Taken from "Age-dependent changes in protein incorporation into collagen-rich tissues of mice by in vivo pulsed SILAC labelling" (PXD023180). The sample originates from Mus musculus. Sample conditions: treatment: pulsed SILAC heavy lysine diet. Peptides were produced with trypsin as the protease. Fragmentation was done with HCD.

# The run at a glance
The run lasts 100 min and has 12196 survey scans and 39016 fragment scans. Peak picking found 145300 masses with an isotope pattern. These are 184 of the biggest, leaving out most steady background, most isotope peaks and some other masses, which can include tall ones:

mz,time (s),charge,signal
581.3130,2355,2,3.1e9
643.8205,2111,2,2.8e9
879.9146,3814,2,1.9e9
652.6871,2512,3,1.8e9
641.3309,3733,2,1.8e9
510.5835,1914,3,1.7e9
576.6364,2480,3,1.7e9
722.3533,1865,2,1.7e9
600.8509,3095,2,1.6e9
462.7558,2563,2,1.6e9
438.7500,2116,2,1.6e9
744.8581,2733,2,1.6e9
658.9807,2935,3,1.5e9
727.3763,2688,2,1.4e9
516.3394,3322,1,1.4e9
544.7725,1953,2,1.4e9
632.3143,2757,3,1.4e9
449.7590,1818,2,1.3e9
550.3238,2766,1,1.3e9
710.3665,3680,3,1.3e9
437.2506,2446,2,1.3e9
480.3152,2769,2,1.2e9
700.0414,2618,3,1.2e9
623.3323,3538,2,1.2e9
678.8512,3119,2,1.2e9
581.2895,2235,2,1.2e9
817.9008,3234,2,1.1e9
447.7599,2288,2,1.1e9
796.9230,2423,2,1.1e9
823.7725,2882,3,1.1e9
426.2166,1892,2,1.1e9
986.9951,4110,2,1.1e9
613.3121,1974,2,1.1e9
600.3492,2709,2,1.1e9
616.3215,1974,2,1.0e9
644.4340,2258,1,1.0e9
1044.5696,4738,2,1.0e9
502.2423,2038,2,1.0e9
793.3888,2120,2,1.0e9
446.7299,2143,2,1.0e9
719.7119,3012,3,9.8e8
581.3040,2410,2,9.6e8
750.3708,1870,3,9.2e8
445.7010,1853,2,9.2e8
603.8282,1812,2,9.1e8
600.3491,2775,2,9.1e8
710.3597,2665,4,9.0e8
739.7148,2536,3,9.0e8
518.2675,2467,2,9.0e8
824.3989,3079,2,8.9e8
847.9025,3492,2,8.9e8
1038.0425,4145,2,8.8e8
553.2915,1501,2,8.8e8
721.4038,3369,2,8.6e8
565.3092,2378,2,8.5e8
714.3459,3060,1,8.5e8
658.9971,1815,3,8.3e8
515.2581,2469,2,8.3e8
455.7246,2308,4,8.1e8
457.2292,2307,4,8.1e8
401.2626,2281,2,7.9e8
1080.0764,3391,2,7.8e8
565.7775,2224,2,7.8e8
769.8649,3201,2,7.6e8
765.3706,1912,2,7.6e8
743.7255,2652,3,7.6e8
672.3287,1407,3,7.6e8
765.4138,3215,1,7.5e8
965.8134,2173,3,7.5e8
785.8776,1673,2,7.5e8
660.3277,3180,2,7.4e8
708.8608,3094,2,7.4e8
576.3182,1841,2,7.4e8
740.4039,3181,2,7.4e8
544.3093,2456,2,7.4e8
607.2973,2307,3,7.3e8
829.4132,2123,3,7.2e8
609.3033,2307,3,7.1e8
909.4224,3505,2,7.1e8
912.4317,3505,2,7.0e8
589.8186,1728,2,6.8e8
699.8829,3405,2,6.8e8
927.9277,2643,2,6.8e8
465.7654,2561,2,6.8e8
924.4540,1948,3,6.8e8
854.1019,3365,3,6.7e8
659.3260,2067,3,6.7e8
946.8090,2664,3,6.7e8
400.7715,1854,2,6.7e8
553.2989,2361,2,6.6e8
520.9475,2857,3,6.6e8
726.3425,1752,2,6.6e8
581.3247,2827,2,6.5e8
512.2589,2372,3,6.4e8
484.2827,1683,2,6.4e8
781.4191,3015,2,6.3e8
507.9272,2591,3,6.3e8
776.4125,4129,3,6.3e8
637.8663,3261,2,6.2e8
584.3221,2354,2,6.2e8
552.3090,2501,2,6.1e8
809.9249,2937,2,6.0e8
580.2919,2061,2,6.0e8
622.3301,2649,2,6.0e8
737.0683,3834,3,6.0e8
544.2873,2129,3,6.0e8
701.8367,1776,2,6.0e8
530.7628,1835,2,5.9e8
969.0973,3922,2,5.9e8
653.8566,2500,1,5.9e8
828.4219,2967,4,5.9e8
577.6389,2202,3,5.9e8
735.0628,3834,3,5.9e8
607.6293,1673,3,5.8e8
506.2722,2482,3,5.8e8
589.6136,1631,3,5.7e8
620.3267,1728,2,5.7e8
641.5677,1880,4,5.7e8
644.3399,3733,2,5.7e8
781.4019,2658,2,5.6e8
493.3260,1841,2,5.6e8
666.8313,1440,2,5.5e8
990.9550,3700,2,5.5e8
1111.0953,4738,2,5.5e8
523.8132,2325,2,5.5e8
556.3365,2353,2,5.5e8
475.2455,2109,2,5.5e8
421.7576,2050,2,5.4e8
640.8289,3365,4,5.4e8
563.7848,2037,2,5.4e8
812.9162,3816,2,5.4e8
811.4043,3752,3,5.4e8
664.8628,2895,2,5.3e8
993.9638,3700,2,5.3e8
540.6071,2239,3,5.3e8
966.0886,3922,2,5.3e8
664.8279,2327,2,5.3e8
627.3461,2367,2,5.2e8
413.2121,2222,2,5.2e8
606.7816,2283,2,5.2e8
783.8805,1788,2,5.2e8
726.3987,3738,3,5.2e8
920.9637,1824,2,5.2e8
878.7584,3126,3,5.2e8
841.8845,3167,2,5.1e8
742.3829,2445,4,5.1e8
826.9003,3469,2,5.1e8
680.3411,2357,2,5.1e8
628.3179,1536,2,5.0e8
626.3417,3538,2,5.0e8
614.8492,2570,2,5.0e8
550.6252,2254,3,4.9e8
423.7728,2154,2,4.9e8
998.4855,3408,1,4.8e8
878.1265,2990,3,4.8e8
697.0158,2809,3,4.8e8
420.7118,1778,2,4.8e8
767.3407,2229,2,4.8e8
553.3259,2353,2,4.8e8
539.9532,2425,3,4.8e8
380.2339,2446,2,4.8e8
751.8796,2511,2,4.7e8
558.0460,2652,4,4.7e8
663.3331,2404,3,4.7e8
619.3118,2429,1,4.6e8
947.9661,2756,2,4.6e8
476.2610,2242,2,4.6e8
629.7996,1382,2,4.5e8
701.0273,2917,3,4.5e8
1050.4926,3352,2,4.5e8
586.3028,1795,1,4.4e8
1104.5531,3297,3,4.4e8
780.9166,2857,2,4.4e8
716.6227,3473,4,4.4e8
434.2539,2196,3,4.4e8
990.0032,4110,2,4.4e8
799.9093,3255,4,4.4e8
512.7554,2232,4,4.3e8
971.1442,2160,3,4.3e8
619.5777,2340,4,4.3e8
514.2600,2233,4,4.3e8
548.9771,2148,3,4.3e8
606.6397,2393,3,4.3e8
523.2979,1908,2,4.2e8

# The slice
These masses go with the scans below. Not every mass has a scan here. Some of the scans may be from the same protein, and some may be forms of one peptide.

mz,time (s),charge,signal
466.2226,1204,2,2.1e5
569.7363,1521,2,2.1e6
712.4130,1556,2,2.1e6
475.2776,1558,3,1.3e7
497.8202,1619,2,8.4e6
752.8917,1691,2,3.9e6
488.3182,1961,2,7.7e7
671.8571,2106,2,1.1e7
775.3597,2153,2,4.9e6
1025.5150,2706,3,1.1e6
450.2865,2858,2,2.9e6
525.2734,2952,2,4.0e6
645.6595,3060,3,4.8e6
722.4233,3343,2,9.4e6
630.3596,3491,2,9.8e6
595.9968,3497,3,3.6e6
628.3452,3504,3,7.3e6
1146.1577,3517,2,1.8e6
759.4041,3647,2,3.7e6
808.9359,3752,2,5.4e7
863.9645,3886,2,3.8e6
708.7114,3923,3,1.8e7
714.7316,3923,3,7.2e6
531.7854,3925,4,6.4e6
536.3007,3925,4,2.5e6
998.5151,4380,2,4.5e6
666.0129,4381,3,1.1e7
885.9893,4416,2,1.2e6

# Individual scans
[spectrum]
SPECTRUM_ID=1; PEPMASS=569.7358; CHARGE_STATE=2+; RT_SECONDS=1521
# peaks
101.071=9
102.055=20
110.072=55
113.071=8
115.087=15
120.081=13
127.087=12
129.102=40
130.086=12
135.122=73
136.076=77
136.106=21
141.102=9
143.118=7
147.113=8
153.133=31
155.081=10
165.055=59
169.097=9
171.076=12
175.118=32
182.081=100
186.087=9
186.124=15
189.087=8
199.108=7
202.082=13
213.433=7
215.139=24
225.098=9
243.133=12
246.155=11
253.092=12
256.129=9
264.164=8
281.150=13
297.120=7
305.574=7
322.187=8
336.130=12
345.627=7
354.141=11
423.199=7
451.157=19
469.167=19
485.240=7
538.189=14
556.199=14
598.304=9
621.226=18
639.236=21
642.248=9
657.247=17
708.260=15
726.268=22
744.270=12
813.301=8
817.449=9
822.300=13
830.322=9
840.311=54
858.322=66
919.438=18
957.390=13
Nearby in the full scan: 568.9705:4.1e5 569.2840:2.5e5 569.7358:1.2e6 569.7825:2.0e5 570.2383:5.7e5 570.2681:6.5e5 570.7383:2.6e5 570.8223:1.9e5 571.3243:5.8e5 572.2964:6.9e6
ID: ESHDSTSNVY
Conf.: firm, 99%
Source protein: Myosin-binding protein C, fast-type (Mybpc2, Q5XKE0)
Fragment assignments: 102.055 (a1); 110.072 (Imm-H); 136.076 (Imm-Y); 182.081 (y1); 189.087 (a2); 202.082 (SN internal); 225.098 (SH internal); 253.092 (HD internal); 281.150 (y2); 336.130 (b3-H2O); 354.141 (b3); 451.157 (b4-H2O); 469.167 (b4); 538.189 (b5-H2O); 556.199 (b5); 639.236 (b6-H2O); 657.247 (b6); 726.268 (b7-H2O); 830.322 (a8); 840.311 (b8-H2O); 858.322 (b8); 957.390 (b9)

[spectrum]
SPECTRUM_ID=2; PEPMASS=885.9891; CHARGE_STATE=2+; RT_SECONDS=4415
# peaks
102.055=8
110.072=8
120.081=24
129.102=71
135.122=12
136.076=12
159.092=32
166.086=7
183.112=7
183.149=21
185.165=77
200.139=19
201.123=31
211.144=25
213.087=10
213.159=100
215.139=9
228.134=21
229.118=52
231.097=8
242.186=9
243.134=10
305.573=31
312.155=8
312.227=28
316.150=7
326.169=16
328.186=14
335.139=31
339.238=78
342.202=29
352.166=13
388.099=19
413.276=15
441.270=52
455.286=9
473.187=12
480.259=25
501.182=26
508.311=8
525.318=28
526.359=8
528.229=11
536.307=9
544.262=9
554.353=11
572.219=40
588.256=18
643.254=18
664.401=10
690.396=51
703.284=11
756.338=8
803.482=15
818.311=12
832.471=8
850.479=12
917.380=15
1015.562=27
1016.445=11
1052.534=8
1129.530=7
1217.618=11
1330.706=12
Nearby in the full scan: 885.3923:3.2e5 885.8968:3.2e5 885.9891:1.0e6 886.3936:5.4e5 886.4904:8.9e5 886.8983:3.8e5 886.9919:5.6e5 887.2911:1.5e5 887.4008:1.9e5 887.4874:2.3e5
ID: LVVEISDPDLPLKWF
Conf.: firm, 99%
Source protein: Myosin-binding protein C, fast-type (Mybpc2, Q5XKE0)
Fragment assignments: 102.055 (Imm-E); 120.081 (Imm-F); 159.092 (Imm-W); 166.086 (y1); 185.165 (a2); 213.159 (b2); 312.227 (b3); 316.150 (ISD internal); 326.169 (PDL internal); 328.186 (VVE internal); 339.238 (PLK internal); 342.202 (VEI internal); 352.166 (y2); 413.276 (a4); 441.270 (b4); 480.259 (y3); 525.318 (PLKW internal); 526.359 (a5); 536.307 (PDLPL internal); 554.353 (b5); 664.401 (PDLPLK internal); 690.396 (y5); 803.482 (y6); 1015.562 (y8); 1217.618 (y10); 1330.706 (y11)

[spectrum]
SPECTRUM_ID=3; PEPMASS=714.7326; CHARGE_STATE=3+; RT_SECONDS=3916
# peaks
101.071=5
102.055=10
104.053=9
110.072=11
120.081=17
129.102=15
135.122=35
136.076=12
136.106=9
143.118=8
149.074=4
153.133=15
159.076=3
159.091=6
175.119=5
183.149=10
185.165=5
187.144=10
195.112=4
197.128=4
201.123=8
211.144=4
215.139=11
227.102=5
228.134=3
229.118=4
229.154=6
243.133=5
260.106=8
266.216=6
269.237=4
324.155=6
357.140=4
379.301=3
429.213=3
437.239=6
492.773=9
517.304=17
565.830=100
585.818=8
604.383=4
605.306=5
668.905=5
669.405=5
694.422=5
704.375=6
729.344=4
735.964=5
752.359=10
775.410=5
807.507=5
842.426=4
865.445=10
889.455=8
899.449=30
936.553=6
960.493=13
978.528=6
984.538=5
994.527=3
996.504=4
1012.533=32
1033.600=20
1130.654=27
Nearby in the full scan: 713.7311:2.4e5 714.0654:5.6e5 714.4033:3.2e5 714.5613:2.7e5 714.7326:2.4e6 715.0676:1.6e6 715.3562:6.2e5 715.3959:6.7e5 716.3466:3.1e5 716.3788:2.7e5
ID: K(+6)K(+6)DDDDLGIPPEIWELLK(+6)
Conf.: firm, 99%
Source protein: Myosin-binding protein C, fast-type (Mybpc2, Q5XKE0)
Fragment assignments: 102.055 (Imm-E); 135.122 (b2²⁺); 136.106 (y1-NH3); 153.133 (y1); 159.091 (Imm-W); 183.149 (IP-CO internal); 195.112 (PP internal); 201.123 (DL-CO internal); 211.144 (IP internal); 215.139 (EI-CO internal); 227.102 (PE internal); 229.118 (DL internal); 243.133 (EI internal); 266.216 (y2); 269.237 (b2); 324.155 (PPE internal); 379.301 (y3); 429.213 (EIW internal); 437.239 (IPPE internal); 517.304 (y8²⁺); 565.830 (y9²⁺); 694.422 (y5); 729.344 (b6); 752.359 (PPEIWE internal); 807.507 (y6); 842.426 (b7); 899.449 (b8); 936.553 (y7); 984.538 (a9); 994.527 (b9-H2O); 1012.533 (b9); 1033.600 (y8); 1130.654 (y9)

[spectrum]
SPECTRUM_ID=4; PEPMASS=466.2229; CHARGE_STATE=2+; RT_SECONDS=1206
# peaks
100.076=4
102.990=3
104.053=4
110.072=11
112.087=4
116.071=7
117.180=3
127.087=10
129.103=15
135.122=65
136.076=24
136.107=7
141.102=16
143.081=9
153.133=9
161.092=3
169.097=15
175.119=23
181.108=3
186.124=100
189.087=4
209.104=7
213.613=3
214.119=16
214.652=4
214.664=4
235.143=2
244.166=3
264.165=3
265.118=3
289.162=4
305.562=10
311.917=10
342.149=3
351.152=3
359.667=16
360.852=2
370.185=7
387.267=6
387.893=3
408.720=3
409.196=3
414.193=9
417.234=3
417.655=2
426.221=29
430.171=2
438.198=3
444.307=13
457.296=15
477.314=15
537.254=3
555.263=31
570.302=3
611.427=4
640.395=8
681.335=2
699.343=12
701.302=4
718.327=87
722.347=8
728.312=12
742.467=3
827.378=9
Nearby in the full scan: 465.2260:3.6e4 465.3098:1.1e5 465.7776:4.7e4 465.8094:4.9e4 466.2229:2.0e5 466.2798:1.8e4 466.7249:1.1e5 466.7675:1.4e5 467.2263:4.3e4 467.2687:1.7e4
ID: NVYEHNR
Conf.: firm, 99%
Source protein: Myosin-binding protein C, fast-type (Mybpc2, Q5XKE0)
Fragment assignments: 110.072 (Imm-H); 112.087 (Imm-R-NH3); 136.076 (Imm-Y); 175.119 (y1); 186.124 (a2); 214.119 (b2); 289.162 (y2); 351.152 (y5-NH3²⁺); 359.667 (y5²⁺); 426.221 (y3); 430.171 (YEH internal); 537.254 (y4-H2O); 555.263 (y4); 701.302 (y5-NH3); 718.327 (y5)

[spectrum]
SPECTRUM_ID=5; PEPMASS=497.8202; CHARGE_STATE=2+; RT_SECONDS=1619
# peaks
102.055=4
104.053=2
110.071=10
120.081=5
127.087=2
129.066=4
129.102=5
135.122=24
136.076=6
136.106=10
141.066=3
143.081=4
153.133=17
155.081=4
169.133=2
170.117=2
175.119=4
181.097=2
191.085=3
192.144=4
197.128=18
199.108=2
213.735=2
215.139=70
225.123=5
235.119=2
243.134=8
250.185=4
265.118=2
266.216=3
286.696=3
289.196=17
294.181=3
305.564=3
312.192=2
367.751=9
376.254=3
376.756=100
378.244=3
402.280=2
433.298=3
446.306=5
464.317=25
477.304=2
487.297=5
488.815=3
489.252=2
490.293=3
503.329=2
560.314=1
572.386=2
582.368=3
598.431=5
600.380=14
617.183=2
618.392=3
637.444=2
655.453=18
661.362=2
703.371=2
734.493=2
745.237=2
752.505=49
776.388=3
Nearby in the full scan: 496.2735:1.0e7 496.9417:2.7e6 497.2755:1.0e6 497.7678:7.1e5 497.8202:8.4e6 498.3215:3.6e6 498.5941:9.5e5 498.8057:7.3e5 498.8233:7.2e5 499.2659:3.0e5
ID: ELPGK(+6)PTIK(+6)
Conf.: firm, 99%
Source protein: Myosin-binding protein C, fast-type (Mybpc2, Q5XKE0)
Fragment assignments: 102.055 (a1); 127.087 (PG-CO internal); 135.122 (y1-H2O); 136.106 (y1-NH3); 153.133 (y1); 155.081 (PG internal); 181.097 (PT-H2O internal); 192.144 (GK(+6) internal); 199.108 (PT internal); 215.139 (a2); 225.123 (b2-H2O); 243.134 (b2); 266.216 (y2); 289.196 (PGK(+6) internal); 312.192 (a3); 367.751 (y7-H2O²⁺); 376.756 (y7²⁺); 402.280 (LPGK(+6) internal); 433.298 (y8²⁺); 446.306 (y4-H2O); 464.317 (y4); 487.297 (PGK(+6)PT internal); 488.815 (precursor-H2O²⁺); 598.431 (y5); 600.380 (PGK(+6)PTI internal); 637.444 (y6-H2O); 655.453 (y6); 734.493 (y7-H2O); 752.505 (y7)

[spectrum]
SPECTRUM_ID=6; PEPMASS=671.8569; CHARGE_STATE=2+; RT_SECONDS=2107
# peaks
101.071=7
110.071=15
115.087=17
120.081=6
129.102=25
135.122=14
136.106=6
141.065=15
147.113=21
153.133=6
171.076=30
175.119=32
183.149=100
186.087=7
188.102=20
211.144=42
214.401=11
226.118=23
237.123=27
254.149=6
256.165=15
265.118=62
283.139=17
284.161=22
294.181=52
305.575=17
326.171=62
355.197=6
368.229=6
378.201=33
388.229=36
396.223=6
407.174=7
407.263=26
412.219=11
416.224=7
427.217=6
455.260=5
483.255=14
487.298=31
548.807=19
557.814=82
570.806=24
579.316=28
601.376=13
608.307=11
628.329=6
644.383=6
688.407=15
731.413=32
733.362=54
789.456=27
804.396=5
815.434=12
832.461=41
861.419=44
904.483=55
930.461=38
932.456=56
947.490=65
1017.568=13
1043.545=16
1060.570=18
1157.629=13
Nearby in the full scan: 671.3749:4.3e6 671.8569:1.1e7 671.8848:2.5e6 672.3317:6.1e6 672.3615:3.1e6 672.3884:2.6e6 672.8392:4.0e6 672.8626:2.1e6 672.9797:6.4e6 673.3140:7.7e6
ID: GGAPLDTSR(cit)VNVR
Conf.: good, 90%
Source protein: Myosin-binding protein C, fast-type (Mybpc2, Q5XKE0)
Fragment assignments: 175.119 (y1); 186.087 (b3); 226.118 (GAP internal); 283.139 (b4); 326.171 (PLD internal); 368.229 (a5); 388.229 (y3); 396.223 (b5); 427.217 (PLDT internal); 487.298 (y4); 570.806 (y10-NH3²⁺); 579.316 (y10²⁺); 644.383 (y5); 731.413 (y6); 815.434 (y7-NH3); 832.461 (y7); 930.461 (y8-NH3); 947.490 (y8); 1043.545 (y9-NH3); 1060.570 (y9); 1157.629 (y10)

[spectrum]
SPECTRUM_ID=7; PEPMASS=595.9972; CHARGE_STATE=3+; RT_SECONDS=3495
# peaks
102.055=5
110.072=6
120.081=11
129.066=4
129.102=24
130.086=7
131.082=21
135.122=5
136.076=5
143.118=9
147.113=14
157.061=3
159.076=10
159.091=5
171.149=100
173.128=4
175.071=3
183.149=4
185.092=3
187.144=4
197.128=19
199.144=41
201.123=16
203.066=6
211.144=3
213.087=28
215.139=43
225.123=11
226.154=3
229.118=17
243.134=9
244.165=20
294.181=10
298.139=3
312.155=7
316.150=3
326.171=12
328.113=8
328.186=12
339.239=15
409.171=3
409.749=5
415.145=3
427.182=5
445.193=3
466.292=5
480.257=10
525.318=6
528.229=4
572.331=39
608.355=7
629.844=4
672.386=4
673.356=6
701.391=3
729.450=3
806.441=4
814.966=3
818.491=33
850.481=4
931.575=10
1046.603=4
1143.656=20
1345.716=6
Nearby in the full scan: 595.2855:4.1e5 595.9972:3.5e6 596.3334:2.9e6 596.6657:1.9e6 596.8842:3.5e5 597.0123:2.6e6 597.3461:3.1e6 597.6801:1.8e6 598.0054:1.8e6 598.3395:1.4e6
ID: VVEISDPDLPLKWFK
Conf.: firm, 99%
Source protein: Myosin-binding protein C, fast-type (Mybpc2, Q5XKE0)
Fragment assignments: 102.055 (Imm-E); 120.081 (Imm-F); 129.102 (y1-H2O); 130.086 (y1-NH3); 147.113 (y1); 159.091 (Imm-W); 171.149 (a2); 173.128 (IS-CO internal); 175.071 (SD-CO internal); 183.149 (LP-CO internal); 185.092 (DP-CO internal); 199.144 (b2); 201.123 (IS internal); 203.066 (SD internal); 211.144 (LP internal); 213.087 (DP internal); 215.139 (EI-CO internal); 225.123 (EI-H2O internal); 229.118 (VE internal); 243.134 (EI internal); 294.181 (y2); 298.139 (ISD-H2O internal); 316.150 (ISD internal); 326.171 (PDL internal); 328.113 (DPD internal); 328.186 (b3); 339.239 (PLK internal); 409.749 (y6²⁺); 415.145 (SDPD internal); 445.193 (EISD internal); 466.292 (y7²⁺); 480.257 (y3); 525.318 (PLKW internal); 572.331 (y9²⁺); 608.355 (y4); 629.844 (y10²⁺); 672.386 (PLKWF internal); 673.356 (y11²⁺); 818.491 (y6); 931.575 (y7); 1046.603 (y8); 1143.656 (y9); 1345.716 (y11)

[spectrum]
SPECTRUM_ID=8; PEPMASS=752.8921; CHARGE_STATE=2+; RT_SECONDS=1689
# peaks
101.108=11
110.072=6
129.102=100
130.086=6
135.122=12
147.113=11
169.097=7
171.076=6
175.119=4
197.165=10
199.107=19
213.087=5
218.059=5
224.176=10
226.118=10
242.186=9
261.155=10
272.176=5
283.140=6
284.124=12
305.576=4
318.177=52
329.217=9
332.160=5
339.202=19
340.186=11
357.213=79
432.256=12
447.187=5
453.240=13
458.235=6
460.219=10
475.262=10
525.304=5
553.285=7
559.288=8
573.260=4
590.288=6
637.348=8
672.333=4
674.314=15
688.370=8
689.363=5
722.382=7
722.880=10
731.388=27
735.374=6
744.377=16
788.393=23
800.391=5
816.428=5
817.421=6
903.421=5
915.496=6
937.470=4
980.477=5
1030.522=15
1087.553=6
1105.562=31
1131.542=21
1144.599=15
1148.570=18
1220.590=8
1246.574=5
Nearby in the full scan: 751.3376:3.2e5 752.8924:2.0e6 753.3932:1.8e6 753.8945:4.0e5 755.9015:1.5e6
ID: KLDPAYQVDR(cit)GNK
Conf.: good, 90%
Source protein: Myosin-binding protein C, fast-type (Mybpc2, Q5XKE0)
Fragment assignments: 101.108 (a1); 129.102 (y1-H2O); 130.086 (y1-NH3); 147.113 (y1); 169.097 (PA internal); 213.087 (DP internal); 224.176 (b2-H2O); 242.186 (b2); 261.155 (y2); 284.124 (DPA internal); 318.177 (y3); 329.217 (a3); 332.160 (PAY internal); 339.202 (b3-H2O); 340.186 (b3-NH3); 357.213 (b3); 447.187 (DPAY internal); 458.235 (y4-NH3); 460.219 (PAYQ internal); 475.262 (y4); 525.304 (b5); 559.288 (PAYQV internal); 573.260 (y5-NH3); 590.288 (y5); 672.333 (y6-NH3); 674.314 (PAYQVD internal); 688.370 (b6); 689.363 (y6); 744.377 (precursor-NH3²⁺); 800.391 (y7-NH3); 816.428 (b7); 817.421 (y7); 915.496 (b8); 980.477 (y8); 1030.522 (b9); 1131.542 (y10-NH3); 1148.570 (y10); 1246.574 (y11-NH3)

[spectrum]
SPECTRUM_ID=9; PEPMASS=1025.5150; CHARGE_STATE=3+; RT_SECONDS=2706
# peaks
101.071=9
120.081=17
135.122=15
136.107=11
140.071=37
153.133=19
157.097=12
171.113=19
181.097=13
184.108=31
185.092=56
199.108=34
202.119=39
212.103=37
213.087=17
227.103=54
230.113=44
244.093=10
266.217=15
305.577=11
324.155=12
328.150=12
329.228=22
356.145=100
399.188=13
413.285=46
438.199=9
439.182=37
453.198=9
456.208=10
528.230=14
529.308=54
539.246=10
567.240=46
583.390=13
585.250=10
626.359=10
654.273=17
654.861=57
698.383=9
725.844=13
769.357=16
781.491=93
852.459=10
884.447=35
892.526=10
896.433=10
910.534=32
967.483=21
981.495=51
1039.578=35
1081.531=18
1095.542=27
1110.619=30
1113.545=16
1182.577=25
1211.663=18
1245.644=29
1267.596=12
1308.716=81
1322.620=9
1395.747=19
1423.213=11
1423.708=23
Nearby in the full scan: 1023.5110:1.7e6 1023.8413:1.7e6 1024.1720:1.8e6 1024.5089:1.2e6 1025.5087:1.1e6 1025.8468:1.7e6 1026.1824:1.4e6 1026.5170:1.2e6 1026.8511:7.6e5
ID: QTPEEPPK(+6)EAPPEDQSPTAEEPTGIFLK(+6)
Conf.: firm, 99%
Source protein: Myosin-binding protein C, fast-type (Mybpc2, Q5XKE0)
Fragment assignments: 101.071 (a1); 120.081 (Imm-F); 135.122 (y1-H2O); 136.107 (y1-NH3); 153.133 (y1); 157.097 (SP-CO internal); 171.113 (GI internal); 181.097 (TP-H2O internal); 185.092 (SP internal); 199.108 (TP internal); 202.119 (a2); 212.103 (b2-H2O); 213.087 (b2-NH3); 227.103 (PE internal); 230.113 (b2); 244.093 (DQ internal); 266.217 (y2); 324.155 (EPP internal); 328.150 (TPE internal); 329.228 (PPK(+6) internal); 356.145 (PEE internal); 399.188 (PTAE internal); 413.285 (y3); 438.199 (b4-H2O); 439.182 (b4-NH3); 453.198 (PEEP internal); 456.208 (b4); 528.230 (PTAEE internal); 529.308 (PPK(+6)EA internal); 567.240 (b5-H2O); 583.390 (y5); 585.250 (b5); 626.359 (PPK(+6)EAP internal); 654.273 (PPEDQS internal); 654.861 (y12²⁺); 698.383 (y13²⁺); 781.491 (y7); 884.447 (y16²⁺); 892.526 (y8-H2O); 910.534 (y8); 981.495 (y18²⁺); 1039.578 (y9); 1081.531 (y20²⁺); 1095.542 (b10-H2O); 1110.619 (y10); 1113.545 (b10); 1211.663 (y11); 1245.644 (y23²⁺); 1308.716 (y12); 1322.620 (b25-H2O²⁺); 1395.747 (y13); 1423.213 (y26²⁺); 1423.708 (y26²⁺ 13C)

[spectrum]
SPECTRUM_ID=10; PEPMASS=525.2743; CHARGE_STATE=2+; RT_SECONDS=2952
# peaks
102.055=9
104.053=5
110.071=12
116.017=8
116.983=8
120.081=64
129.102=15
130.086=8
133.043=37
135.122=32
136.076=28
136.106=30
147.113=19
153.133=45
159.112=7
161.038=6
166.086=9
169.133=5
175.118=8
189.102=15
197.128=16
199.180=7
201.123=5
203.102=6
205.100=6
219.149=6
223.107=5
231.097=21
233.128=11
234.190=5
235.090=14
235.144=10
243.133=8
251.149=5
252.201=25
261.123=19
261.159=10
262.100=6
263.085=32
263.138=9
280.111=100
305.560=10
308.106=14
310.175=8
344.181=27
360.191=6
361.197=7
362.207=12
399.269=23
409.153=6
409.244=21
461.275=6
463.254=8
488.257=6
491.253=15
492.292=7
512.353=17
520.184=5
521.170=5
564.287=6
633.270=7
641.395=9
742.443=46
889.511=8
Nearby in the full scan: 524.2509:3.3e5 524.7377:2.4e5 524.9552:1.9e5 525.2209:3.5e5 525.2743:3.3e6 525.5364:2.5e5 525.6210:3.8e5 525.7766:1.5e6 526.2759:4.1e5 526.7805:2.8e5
ID: C(cam)FTELFVK(+6)
Conf.: firm, 99%
Source protein: Myosin-binding protein C, fast-type (Mybpc2, Q5XKE0)
Fragment assignments: 102.055 (Imm-E); 120.081 (Imm-F); 133.043 (a1); 135.122 (y1-H2O); 136.106 (y1-NH3); 153.133 (y1); 203.102 (TE-CO internal); 231.097 (TE internal); 234.190 (y2-H2O); 243.133 (EL internal); 252.201 (y2); 261.159 (LF internal); 280.111 (a2); 308.106 (b2); 344.181 (TEL internal); 399.269 (y3); 409.153 (b3); 491.253 (FTEL internal); 512.353 (y4); 520.184 (b4-H2O); 633.270 (b5-H2O); 641.395 (y5); 742.443 (y6); 889.511 (y7)

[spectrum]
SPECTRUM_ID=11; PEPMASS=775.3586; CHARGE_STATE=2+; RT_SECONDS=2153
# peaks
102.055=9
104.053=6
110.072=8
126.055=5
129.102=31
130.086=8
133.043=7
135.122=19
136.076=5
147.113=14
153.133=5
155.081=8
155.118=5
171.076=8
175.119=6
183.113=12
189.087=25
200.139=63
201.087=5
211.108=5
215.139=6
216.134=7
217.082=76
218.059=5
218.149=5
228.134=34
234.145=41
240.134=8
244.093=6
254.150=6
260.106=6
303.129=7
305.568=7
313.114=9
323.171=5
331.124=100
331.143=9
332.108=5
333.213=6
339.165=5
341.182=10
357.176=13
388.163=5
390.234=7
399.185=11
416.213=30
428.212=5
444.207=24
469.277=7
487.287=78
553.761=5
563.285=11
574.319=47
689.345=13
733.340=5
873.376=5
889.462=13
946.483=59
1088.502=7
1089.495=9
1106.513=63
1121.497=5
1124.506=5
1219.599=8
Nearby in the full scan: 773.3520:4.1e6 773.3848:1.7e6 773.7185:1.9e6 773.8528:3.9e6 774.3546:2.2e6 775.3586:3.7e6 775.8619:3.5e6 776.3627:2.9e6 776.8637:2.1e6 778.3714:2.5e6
ID: SENIC(cam)GLSDSPGVSK
Conf.: firm, 99%
Source protein: Myosin-binding protein C, fast-type (Mybpc2, Q5XKE0)
Fragment assignments: 102.055 (Imm-E); 129.102 (y1-H2O); 130.086 (y1-NH3); 133.043 (Imm-C(cam)); 147.113 (y1); 155.081 (PG internal); 189.087 (a2); 200.139 (NI-CO internal); 216.134 (y2-H2O); 217.082 (b2); 218.059 (C(cam)G internal); 228.134 (NI internal); 234.145 (y2); 244.093 (EN internal); 254.150 (PGV internal); 303.129 (a3); 313.114 (b3-H2O); 331.124 (b3); 331.143 (IC(cam)G internal); 333.213 (y3); 339.165 (ENI-H2O internal); 341.182 (SPGV internal); 357.176 (ENI internal); 388.163 (NIC(cam) internal); 390.234 (y4); 416.213 (a4); 444.207 (b4); 469.277 (y5-H2O); 487.287 (y5); 553.761 (y11²⁺); 574.319 (y6); 689.345 (y7); 889.462 (y9); 946.483 (y10); 1088.502 (y11-H2O); 1089.495 (y11-NH3); 1106.513 (y11); 1219.599 (y12)

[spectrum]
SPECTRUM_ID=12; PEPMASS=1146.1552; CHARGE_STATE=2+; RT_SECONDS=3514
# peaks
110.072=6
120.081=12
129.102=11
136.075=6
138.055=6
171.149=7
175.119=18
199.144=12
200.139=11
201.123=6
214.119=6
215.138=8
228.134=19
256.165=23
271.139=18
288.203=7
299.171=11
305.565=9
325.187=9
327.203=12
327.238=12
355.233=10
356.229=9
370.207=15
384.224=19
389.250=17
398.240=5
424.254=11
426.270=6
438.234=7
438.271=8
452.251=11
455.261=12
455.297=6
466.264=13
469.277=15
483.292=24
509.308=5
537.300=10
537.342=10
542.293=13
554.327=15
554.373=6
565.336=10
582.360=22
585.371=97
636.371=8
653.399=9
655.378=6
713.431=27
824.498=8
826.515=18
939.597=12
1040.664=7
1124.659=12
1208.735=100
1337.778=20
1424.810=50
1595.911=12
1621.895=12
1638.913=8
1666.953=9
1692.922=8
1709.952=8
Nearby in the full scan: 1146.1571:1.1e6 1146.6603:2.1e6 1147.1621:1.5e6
ID: VVGVNIAGRSEPATLLQPVTIR isolated at M+1
Conf.: good, 90%
Source protein: Myosin-binding protein C, fast-type (Mybpc2, Q5XKE0)
Fragment assignments: 171.149 (a2); 175.119 (y1); 199.144 (b2); 200.139 (NI-CO internal); 201.123 (VT internal); 214.119 (VN internal); 215.138 (TL internal); 228.134 (NI internal); 256.165 (b3); 271.139 (GVN internal); 288.203 (y2); 299.171 (NIA internal); 325.187 (QPV internal); 327.203 (VNI internal); 327.238 (a4); 355.233 (b4); 370.207 (VGVN internal); 384.224 (GVNI internal); 389.250 (y3); 398.240 (VNIA internal); 438.271 (LQPV internal); 452.251 (b5-NH3); 469.277 (b5); 565.336 (b6-NH3); 582.360 (b6); 585.371 (y5); 636.371 (b7-NH3); 653.399 (b7); 713.431 (y6); 826.515 (y7); 939.597 (y8); 1208.735 (y11); 1337.778 (y12); 1424.810 (y13)

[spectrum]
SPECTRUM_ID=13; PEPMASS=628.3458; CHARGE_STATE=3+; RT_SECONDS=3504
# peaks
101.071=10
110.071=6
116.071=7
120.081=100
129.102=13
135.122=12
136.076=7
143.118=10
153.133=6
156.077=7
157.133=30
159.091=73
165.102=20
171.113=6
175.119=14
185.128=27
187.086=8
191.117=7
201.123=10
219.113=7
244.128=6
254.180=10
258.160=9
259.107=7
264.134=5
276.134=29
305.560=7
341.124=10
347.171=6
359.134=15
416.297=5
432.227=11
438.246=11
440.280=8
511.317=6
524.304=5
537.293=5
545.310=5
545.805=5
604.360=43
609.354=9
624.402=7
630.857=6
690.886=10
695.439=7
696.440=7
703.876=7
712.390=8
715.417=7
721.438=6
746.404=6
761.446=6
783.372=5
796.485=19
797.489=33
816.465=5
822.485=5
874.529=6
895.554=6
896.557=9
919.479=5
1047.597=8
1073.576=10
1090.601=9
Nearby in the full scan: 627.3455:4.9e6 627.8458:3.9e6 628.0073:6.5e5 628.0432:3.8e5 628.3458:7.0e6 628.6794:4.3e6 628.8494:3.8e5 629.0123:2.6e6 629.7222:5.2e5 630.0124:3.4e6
ID: IAFQYGITDLR(cit)GMLKR
Conf.: good, 90%
Source protein: Myosin-binding protein C, fast-type (Mybpc2, Q5XKE0)
Fragment assignments: 101.071 (Imm-Q); 120.081 (Imm-F); 136.076 (Imm-Y); 157.133 (a2); 175.119 (y1); 185.128 (b2); 347.171 (AFQ internal); 416.297 (y3); 537.293 (y9-NH3²⁺); 545.805 (y9²⁺); 604.360 (y5); 630.857 (y11²⁺); 703.876 (y12-NH3²⁺); 712.390 (y12²⁺); 761.446 (y6); 874.529 (y7); 1073.576 (y9-NH3); 1090.601 (y9)

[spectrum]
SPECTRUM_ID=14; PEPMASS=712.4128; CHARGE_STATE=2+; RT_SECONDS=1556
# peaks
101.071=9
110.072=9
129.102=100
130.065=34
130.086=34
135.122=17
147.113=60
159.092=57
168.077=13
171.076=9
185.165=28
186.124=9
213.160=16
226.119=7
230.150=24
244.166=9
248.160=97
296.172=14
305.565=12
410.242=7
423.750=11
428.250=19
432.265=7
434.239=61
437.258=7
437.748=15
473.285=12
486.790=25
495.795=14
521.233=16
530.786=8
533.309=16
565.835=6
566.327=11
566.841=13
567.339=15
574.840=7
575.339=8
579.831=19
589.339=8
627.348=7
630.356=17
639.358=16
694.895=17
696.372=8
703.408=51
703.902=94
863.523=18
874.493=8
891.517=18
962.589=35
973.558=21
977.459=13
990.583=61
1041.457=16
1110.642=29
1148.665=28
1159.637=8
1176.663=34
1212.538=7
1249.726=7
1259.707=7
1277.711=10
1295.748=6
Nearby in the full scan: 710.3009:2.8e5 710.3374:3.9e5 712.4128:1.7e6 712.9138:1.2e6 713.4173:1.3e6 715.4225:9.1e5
ID: QGKPRPQVVWTK
Conf.: firm, 99%
Source protein: Myosin-binding protein C, fast-type (Mybpc2, Q5XKE0)
Fragment assignments: 101.071 (a1); 129.102 (y1-H2O); 130.086 (y1-NH3); 147.113 (y1); 159.092 (Imm-W); 168.077 (b2-H2O); 186.124 (GK internal); 226.119 (PQ internal); 230.150 (y2-H2O); 248.160 (y2); 296.172 (b3-H2O); 434.239 (y3); 437.258 (b8-H2O²⁺); 437.748 (b8-NH3²⁺); 486.790 (b9-H2O²⁺); 495.795 (b9²⁺); 533.309 (y4); 567.339 (b5); 579.831 (b10-H2O²⁺); 630.356 (b11-H2O²⁺); 639.358 (b11²⁺); 703.408 (precursor-H2O²⁺); 703.902 (precursor-NH3²⁺); 863.523 (a8); 874.493 (b8-NH3); 891.517 (b8); 962.589 (a9); 973.558 (b9-NH3); 990.583 (b9); 1110.642 (y9); 1148.665 (a10); 1159.637 (b10-NH3); 1176.663 (b10); 1259.707 (b11-H2O); 1277.711 (b11); 1295.748 (y11)

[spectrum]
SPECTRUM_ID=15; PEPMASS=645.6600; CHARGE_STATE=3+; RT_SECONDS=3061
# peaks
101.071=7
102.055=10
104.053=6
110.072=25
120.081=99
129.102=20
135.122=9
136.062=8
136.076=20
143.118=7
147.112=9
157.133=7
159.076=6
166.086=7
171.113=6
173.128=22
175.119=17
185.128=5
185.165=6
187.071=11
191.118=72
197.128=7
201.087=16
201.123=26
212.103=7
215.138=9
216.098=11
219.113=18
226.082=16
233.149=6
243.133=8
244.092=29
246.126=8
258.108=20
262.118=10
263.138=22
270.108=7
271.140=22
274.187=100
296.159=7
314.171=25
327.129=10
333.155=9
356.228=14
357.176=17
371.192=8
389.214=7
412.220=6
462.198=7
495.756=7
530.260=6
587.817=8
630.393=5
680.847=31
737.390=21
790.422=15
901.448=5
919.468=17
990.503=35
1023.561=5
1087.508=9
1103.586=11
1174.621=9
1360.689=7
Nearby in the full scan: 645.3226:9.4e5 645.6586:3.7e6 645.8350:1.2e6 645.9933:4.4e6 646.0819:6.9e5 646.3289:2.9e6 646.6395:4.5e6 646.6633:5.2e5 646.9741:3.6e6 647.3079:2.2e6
ID: AFNELGEALAEC(cam)KLDVR
Conf.: firm, 99%
Source protein: Myosin-binding protein C, fast-type (Mybpc2, Q5XKE0)
Fragment assignments: 102.055 (Imm-E); 120.081 (Imm-F); 143.118 (LG-CO internal); 157.133 (AL-CO internal); 159.076 (GE-CO internal); 171.113 (LG internal); 175.119 (y1); 185.128 (AL internal); 187.071 (GE internal); 191.118 (a2); 201.087 (EA internal); 215.138 (EL-CO internal); 216.098 (NE-CO internal); 219.113 (b2); 226.082 (NE-H2O internal); 243.133 (EL internal); 244.092 (NE internal); 258.108 (GEA internal); 262.118 (FN internal); 274.187 (y2); 296.159 (EAL-H2O internal); 314.171 (EAL internal); 333.155 (b3); 357.176 (NEL internal); 371.192 (LGEA internal); 389.214 (y3); 462.198 (b4); 495.756 (y8²⁺); 587.817 (y10²⁺); 630.393 (y5); 680.847 (y12²⁺); 737.390 (y13²⁺); 790.422 (y6); 901.448 (y7-H2O); 919.468 (y7); 990.503 (y8); 1103.586 (y9); 1174.621 (y10); 1360.689 (y12)

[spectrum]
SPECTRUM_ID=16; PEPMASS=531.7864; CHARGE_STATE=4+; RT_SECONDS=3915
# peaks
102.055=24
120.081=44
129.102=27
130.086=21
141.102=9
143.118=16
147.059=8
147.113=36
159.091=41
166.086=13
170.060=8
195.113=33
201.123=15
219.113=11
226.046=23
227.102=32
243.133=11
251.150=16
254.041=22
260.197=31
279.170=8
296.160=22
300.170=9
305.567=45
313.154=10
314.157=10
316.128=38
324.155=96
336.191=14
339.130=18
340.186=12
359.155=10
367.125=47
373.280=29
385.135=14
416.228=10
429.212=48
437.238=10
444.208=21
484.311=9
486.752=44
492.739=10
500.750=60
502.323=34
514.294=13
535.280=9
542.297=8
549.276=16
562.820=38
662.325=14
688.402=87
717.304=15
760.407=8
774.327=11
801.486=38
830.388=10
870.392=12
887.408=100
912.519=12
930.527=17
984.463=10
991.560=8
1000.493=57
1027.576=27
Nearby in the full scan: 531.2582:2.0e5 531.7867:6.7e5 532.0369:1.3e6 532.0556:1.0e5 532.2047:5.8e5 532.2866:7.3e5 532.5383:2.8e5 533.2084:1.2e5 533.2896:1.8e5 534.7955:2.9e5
ID: KKDDDDLGIPPEIWELLK
Conf.: firm, 99%
Source protein: Myosin-binding protein C, fast-type (Mybpc2, Q5XKE0)
Fragment assignments: 102.055 (Imm-E); 129.102 (b2²⁺); 130.086 (y1-NH3); 147.113 (y1); 159.091 (Imm-W); 195.113 (PP internal); 227.102 (PE internal); 243.133 (EI internal); 260.197 (y2); 300.170 (IW internal); 316.128 (WE internal); 324.155 (PPE internal); 336.191 (y5-NH3²⁺); 340.186 (PEI internal); 359.155 (b6²⁺); 373.280 (y3); 429.212 (EIW internal); 437.238 (IPPE internal); 444.208 (b8²⁺); 484.311 (y4-H2O); 500.750 (b9²⁺); 502.323 (y4); 514.294 (y8²⁺); 542.297 (IWEL internal); 549.276 (b10²⁺); 562.820 (y9²⁺); 662.325 (b12²⁺); 688.402 (y5); 717.304 (b6); 801.486 (y6); 830.388 (b7); 887.408 (b8); 912.519 (y7-H2O); 930.527 (y7); 1000.493 (b9); 1027.576 (y8)

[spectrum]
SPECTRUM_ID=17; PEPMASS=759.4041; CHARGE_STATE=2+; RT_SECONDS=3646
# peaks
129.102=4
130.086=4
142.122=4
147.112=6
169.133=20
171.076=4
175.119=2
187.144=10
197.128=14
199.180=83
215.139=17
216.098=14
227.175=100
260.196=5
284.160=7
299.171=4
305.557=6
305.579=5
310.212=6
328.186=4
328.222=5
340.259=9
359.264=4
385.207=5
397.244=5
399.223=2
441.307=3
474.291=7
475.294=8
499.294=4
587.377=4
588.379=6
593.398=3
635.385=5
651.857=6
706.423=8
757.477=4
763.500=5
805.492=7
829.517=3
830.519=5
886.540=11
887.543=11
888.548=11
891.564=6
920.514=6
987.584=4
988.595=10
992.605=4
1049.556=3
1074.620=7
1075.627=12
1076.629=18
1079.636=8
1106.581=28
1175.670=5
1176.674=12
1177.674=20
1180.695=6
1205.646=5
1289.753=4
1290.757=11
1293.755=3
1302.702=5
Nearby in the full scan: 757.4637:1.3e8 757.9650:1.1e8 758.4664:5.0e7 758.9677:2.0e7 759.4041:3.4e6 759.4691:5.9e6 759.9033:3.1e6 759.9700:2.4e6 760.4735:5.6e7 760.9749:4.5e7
ID: TNPVGEDVASIFLR
Conf.: good, 90%
Source protein: Myosin-binding protein C, fast-type (Mybpc2, Q5XKE0)
Fragment assignments: 175.119 (y1); 216.098 (b2); 635.385 (y5); 651.857 (y12²⁺); 706.423 (y6); 805.492 (y7); 920.514 (y8); 1049.556 (y9); 1106.581 (y10); 1205.646 (y11); 1302.702 (y12)

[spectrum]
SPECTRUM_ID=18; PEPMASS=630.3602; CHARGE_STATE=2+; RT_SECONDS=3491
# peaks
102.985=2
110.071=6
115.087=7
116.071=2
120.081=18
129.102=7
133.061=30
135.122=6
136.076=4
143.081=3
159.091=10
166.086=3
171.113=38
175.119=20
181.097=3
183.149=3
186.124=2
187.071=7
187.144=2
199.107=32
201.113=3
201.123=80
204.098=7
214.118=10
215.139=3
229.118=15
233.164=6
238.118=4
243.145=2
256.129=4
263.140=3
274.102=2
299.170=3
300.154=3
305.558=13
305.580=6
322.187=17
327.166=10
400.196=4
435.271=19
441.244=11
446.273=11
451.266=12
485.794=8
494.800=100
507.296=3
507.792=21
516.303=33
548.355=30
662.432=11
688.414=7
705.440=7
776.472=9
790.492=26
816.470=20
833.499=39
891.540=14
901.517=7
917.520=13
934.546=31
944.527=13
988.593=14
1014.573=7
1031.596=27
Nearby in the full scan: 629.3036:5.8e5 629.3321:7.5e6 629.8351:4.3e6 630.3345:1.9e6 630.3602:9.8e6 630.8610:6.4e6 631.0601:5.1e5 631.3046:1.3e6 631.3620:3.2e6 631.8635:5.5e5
ID: DLPTGAR(cit)ILFR
Conf.: good, 90%
Source protein: Myosin-binding protein C, fast-type (Mybpc2, Q5XKE0) (or a close relative)
Fragment assignments: 120.081 (Imm-F); 171.113 (PT-CO internal); 175.119 (y1); 181.097 (PT-H2O internal); 199.107 (PT internal); 201.123 (a2); 229.118 (b2); 238.118 (PTG-H2O internal); 256.129 (PTG internal); 322.187 (y2); 327.166 (PTGA internal); 435.271 (y3); 507.296 (y9-H2O²⁺); 507.792 (y9-NH3²⁺); 516.303 (y9²⁺); 548.355 (y4); 688.414 (y5-NH3); 705.440 (y5); 776.472 (y6); 816.470 (y7-NH3); 833.499 (y7); 917.520 (y8-NH3); 934.546 (y8); 1014.573 (y9-NH3); 1031.596 (y9)

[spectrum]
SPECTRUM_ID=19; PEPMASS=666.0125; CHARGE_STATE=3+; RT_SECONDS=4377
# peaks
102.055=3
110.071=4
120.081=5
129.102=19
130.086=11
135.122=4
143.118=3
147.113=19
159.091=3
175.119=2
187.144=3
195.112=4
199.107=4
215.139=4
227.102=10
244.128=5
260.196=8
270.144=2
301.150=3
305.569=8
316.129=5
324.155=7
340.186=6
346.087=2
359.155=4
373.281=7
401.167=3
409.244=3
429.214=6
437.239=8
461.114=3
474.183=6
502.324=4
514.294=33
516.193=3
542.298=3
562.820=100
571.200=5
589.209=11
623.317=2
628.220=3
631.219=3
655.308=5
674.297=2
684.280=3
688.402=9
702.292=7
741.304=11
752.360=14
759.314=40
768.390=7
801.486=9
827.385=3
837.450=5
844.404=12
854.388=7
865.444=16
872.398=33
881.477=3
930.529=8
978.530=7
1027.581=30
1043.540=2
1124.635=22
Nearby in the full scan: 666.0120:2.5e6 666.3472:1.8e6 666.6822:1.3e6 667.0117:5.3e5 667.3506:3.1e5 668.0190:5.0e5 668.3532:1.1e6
Against scan 16, the neutral mass is about 128.10 Da lighter. Recurring here: scan 16's y3, y4, y5, y6, y7, y8, y8²⁺ and y9²⁺. Moved by the same mass: scan 16's b6 to 589.209 (b5 here), b7 to 702.292 (b6 here), b8 to 759.314 (b7 here), b9 to 872.398 (b8 here).
ID: KDDDDLGIPPEIWELLK
Conf.: firm, 99%
Source protein: Myosin-binding protein C, fast-type (Mybpc2, Q5XKE0)
Fragment assignments: 102.055 (Imm-E); 129.102 (y1-H2O); 130.086 (y1-NH3); 147.113 (y1); 159.091 (Imm-W); 187.144 (y3²⁺); 195.112 (PP internal); 227.102 (b2-NH3); 244.128 (b2); 260.196 (y2); 316.129 (WE internal); 324.155 (PPE internal); 340.186 (PEI internal); 346.087 (DDD internal); 359.155 (b3); 373.281 (y3); 401.167 (DDLG internal); 429.214 (EIW internal); 437.239 (IPPE internal); 461.114 (DDDD internal); 474.183 (b4); 502.324 (y4); 514.294 (y8²⁺); 542.298 (IWEL internal); 562.820 (y9²⁺); 571.200 (b5-H2O); 589.209 (b5); 623.317 (y16³⁺); 655.308 (PEIWE internal); 674.297 (a6); 684.280 (b6-H2O); 688.402 (y5); 702.292 (b6); 741.304 (b7-H2O); 752.360 (PPEIWE internal); 759.314 (b7); 768.390 (PEIWEL internal); 801.486 (y6); 844.404 (a8); 854.388 (b8-H2O); 872.398 (b8); 930.529 (y7); 1027.581 (y8); 1124.635 (y9)

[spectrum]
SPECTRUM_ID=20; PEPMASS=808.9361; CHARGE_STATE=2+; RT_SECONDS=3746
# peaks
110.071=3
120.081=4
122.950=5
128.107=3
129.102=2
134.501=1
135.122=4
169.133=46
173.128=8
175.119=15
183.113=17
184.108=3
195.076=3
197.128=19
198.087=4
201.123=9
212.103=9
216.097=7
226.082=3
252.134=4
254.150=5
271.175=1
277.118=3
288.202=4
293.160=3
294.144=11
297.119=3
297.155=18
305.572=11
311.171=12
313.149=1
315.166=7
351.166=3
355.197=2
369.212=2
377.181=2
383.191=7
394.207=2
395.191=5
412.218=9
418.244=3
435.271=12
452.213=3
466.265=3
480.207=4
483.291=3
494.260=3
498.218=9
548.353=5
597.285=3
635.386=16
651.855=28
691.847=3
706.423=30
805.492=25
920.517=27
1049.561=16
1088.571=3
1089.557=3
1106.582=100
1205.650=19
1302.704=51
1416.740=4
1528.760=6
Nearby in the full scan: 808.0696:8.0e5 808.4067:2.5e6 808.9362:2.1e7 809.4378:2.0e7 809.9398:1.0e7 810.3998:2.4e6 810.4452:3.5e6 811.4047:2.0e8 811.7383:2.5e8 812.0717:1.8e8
Compared with scan 17, this peptide measures about 99.06 Da heavier. The peaks in common include that scan's y6, y7, y8, y9, y10, y11, y12 and y12²⁺. Shifted by that mass: scan 17's b2 to 315.166 (b3 here).
ID: VTNPVGEDVASIFLR
Conf.: firm, 99%
Source protein: Myosin-binding protein C, fast-type (Mybpc2, Q5XKE0)
Fragment assignments: 120.081 (Imm-F); 169.133 (PV-CO internal); 173.128 (a2); 175.119 (y1); 183.113 (b2-H2O); 184.108 (NP-CO internal); 197.128 (PV internal); 198.087 (TN-H2O internal); 201.123 (b2); 212.103 (NP internal); 216.097 (TN internal); 254.150 (PVG internal); 271.175 (y2-NH3); 288.202 (y2); 297.155 (b3-H2O); 311.171 (NPV internal); 313.149 (TNP internal); 315.166 (b3); 383.191 (PVGE internal); 394.207 (b4-H2O); 395.191 (b4-NH3); 412.218 (b4); 418.244 (y3-NH3); 435.271 (y3); 494.260 (b5-NH3); 498.218 (PVGED internal); 548.353 (y4); 597.285 (PVGEDV internal); 635.386 (y5); 651.855 (y12²⁺); 706.423 (y6); 805.492 (y7); 920.517 (y8); 1049.561 (y9); 1088.571 (y10-H2O); 1089.557 (y10-NH3); 1106.582 (y10); 1205.650 (y11); 1302.704 (y12); 1416.740 (y13)

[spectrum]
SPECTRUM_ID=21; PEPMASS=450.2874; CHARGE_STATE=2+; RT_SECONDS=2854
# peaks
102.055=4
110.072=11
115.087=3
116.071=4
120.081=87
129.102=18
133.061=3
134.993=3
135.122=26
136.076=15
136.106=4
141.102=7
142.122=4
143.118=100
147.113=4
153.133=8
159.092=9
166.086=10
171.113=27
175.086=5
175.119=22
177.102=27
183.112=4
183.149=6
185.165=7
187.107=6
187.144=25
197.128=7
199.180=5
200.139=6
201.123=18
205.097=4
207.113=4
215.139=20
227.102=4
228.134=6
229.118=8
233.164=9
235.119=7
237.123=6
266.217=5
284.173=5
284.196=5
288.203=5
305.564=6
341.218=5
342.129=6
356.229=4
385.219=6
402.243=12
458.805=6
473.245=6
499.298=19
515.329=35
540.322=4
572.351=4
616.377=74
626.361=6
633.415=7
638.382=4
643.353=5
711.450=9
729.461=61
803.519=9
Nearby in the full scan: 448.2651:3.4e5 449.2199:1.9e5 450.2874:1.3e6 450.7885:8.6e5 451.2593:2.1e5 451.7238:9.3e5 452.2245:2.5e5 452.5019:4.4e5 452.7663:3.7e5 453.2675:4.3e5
ID: GILTLNIR
Conf.: firm, 99%
Source protein: Myosin-binding protein C, fast-type (Mybpc2, Q5XKE0)
Fragment assignments: 143.118 (a2); 171.113 (b2); 175.119 (y1); 187.144 (LT-CO internal); 197.128 (LT-H2O internal); 200.139 (LN-CO internal); 215.139 (LT internal); 228.134 (LN internal); 284.196 (b3); 288.203 (y2); 341.218 (LNI internal); 356.229 (y6-H2O²⁺); 385.219 (y3-NH3); 402.243 (y3); 515.329 (y4); 616.377 (y5); 711.450 (y6-H2O); 729.461 (y6)

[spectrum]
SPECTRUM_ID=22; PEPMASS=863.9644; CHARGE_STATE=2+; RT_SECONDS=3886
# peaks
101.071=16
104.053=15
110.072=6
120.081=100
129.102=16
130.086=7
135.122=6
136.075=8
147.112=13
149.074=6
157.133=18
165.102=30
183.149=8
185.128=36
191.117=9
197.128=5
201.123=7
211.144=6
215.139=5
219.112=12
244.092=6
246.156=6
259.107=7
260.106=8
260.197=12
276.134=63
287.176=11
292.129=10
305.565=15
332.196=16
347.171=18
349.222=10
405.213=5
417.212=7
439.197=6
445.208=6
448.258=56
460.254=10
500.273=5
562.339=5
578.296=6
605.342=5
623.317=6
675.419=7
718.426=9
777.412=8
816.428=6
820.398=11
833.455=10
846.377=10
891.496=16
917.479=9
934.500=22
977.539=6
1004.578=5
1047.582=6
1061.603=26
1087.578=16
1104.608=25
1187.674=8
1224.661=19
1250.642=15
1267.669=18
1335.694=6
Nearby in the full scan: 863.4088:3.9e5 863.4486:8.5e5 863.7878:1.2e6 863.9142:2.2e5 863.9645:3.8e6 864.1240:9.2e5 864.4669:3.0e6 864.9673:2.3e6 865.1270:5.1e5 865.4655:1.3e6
Against scan 13, this peptide measures about 156.10 Da lighter. The peaks in common include scan 13's b2. Shifted by that mass: that scan's y3 to 260.197 (y2 here), y5 to 448.258 (y4 here), y6 to 605.342 (y5 here), y7 to 718.426 (y6 here), y9 to 934.500 (y8 here).
ID: IAFQYGITDLR(cit)GMLK
Conf.: good, 90%
Source protein: Myosin-binding protein C, fast-type (Mybpc2, Q5XKE0)
Fragment assignments: 101.071 (Imm-Q); 104.053 (Imm-M); 120.081 (Imm-F); 129.102 (y1-H2O); 130.086 (y1-NH3); 136.075 (Imm-Y); 147.112 (y1); 157.133 (a2); 185.128 (b2); 191.117 (AF-CO internal); 197.128 (IT-H2O internal); 215.139 (IT internal); 219.112 (AF internal); 260.197 (y2); 276.134 (FQ internal); 292.129 (QY internal); 332.196 (b3); 347.171 (AFQ internal); 439.197 (FQY internal); 448.258 (y4); 460.254 (b4); 605.342 (y5); 623.317 (b5); 718.426 (y6); 816.428 (y7-NH3); 833.455 (y7); 917.479 (y8-NH3); 934.500 (y8); 1047.582 (y9); 1087.578 (y10-NH3); 1104.608 (y10); 1250.642 (y11-NH3); 1267.669 (y11)

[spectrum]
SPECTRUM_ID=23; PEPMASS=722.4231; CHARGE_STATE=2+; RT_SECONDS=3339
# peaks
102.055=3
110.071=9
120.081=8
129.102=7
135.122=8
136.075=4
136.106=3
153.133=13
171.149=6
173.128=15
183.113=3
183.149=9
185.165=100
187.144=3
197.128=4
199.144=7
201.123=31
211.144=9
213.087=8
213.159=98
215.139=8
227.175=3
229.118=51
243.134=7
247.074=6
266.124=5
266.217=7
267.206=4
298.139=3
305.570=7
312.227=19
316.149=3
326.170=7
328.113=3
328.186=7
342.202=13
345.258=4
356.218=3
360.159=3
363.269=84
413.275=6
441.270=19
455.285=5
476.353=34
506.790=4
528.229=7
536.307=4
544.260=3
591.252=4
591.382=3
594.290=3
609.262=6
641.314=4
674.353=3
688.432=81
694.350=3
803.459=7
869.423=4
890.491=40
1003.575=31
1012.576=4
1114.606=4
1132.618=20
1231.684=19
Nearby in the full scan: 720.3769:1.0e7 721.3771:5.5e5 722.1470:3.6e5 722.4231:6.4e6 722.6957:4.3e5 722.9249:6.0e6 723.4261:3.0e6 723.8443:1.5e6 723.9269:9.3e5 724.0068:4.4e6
Against scan 2, this peptide measures about 327.13 Da lighter. Shared peaks include that scan's b2, b3 and b4. Shifted by that mass: that scan's y3 to 153.133 (y1 here), y5 to 363.269 (y3 here), y6 to 476.353 (y4 here), y8 to 688.432 (y6 here), y10 to 890.491 (y8 here).
ID: LVVEISDPDLPLK(+6)
Conf.: firm, 99%
Source protein: Myosin-binding protein C, fast-type (Mybpc2, Q5XKE0)
Fragment assignments: 102.055 (Imm-E); 135.122 (y1-H2O); 136.106 (y1-NH3); 153.133 (y1); 171.149 (VV-CO internal); 173.128 (IS-CO internal); 183.113 (IS-H2O internal); 183.149 (LP-CO internal); 185.165 (a2); 199.144 (VV internal); 201.123 (IS internal); 211.144 (LP internal); 213.087 (DP internal); 213.159 (b2); 215.139 (EI-CO internal); 229.118 (VE internal); 243.134 (EI internal); 266.217 (y2); 298.139 (ISD-H2O internal); 312.227 (b3); 316.149 (ISD internal); 326.170 (PDL internal); 328.113 (DPD internal); 328.186 (VVE internal); 342.202 (VEI internal); 345.258 (y3-H2O); 363.269 (y3); 413.275 (a4); 441.270 (b4); 476.353 (y4); 536.307 (PDLPL internal); 591.382 (y5); 688.432 (y6); 803.459 (y7); 890.491 (y8); 1003.575 (y9); 1114.606 (y10-H2O); 1132.618 (y10); 1231.684 (y11)

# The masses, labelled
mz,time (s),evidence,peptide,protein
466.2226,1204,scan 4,NVYEHNR,Mybpc2
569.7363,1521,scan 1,ESHDSTSNVY,Mybpc2
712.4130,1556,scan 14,QGKPRPQVVWTK,Mybpc2
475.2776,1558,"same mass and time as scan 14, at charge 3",QGKPRPQVVWTK,Mybpc2
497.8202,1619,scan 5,ELPGK(+6)PTIK(+6),Mybpc2
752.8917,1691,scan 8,KLDPAYQVDR(cit)GNK,Mybpc2
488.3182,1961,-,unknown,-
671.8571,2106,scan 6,GGAPLDTSR(cit)VNVR,Mybpc2
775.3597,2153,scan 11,SENIC(cam)GLSDSPGVSK,Mybpc2
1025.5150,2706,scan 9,QTPEEPPK(+6)EAPPEDQSPTAEEPTGIFLK(+6),Mybpc2
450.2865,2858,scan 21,GILTLNIR,Mybpc2
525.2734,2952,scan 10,C(cam)FTELFVK(+6),Mybpc2
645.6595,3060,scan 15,AFNELGEALAEC(cam)KLDVR,Mybpc2
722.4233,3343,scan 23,LVVEISDPDLPLK(+6),Mybpc2
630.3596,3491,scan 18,DLPTGAR(cit)ILFR,Mybpc2 (or a close relative)
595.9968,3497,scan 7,VVEISDPDLPLKWFK,Mybpc2
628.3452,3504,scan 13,IAFQYGITDLR(cit)GMLKR,Mybpc2
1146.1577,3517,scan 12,VVGVNIAGRSEPATLLQPVTIR isolated at M+1,Mybpc2
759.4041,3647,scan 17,TNPVGEDVASIFLR,Mybpc2
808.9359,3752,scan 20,VTNPVGEDVASIFLR,Mybpc2
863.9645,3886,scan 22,IAFQYGITDLR(cit)GMLK,Mybpc2
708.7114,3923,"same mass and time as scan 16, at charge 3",KKDDDDLGIPPEIWELLK,Mybpc2
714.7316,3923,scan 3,K(+6)K(+6)DDDDLGIPPEIWELLK(+6),Mybpc2
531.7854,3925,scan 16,KKDDDDLGIPPEIWELLK,Mybpc2
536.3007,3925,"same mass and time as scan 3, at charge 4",K(+6)K(+6)DDDDLGIPPEIWELLK(+6),Mybpc2
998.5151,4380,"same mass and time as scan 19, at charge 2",KDDDDLGIPPEIWELLK,Mybpc2
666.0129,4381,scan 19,KDDDDLGIPPEIWELLK,Mybpc2
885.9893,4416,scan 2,LVVEISDPDLPLKWF,Mybpc2

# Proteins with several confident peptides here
- Scans 1, 2, 3, 4, 5, 6, 7, 8, 9, 10, 11, 12, 13, 14, 15, 16, 17, 18, 19, 20, 21, 22 and 23: 22 peptides of Myosin-binding protein C, fast-type (Mybpc2, Q5XKE0). These scans cover residues 25-52, 75-83, 104-113, 197-214, 224-239, 256-268, 271-286, 330-337, 615-629, 795-827, 860-884, 976-982, 1003-1017, 1096-1103 and 1117-1133 of its 1136 residues. 1 of the peptides could also come from a close relative.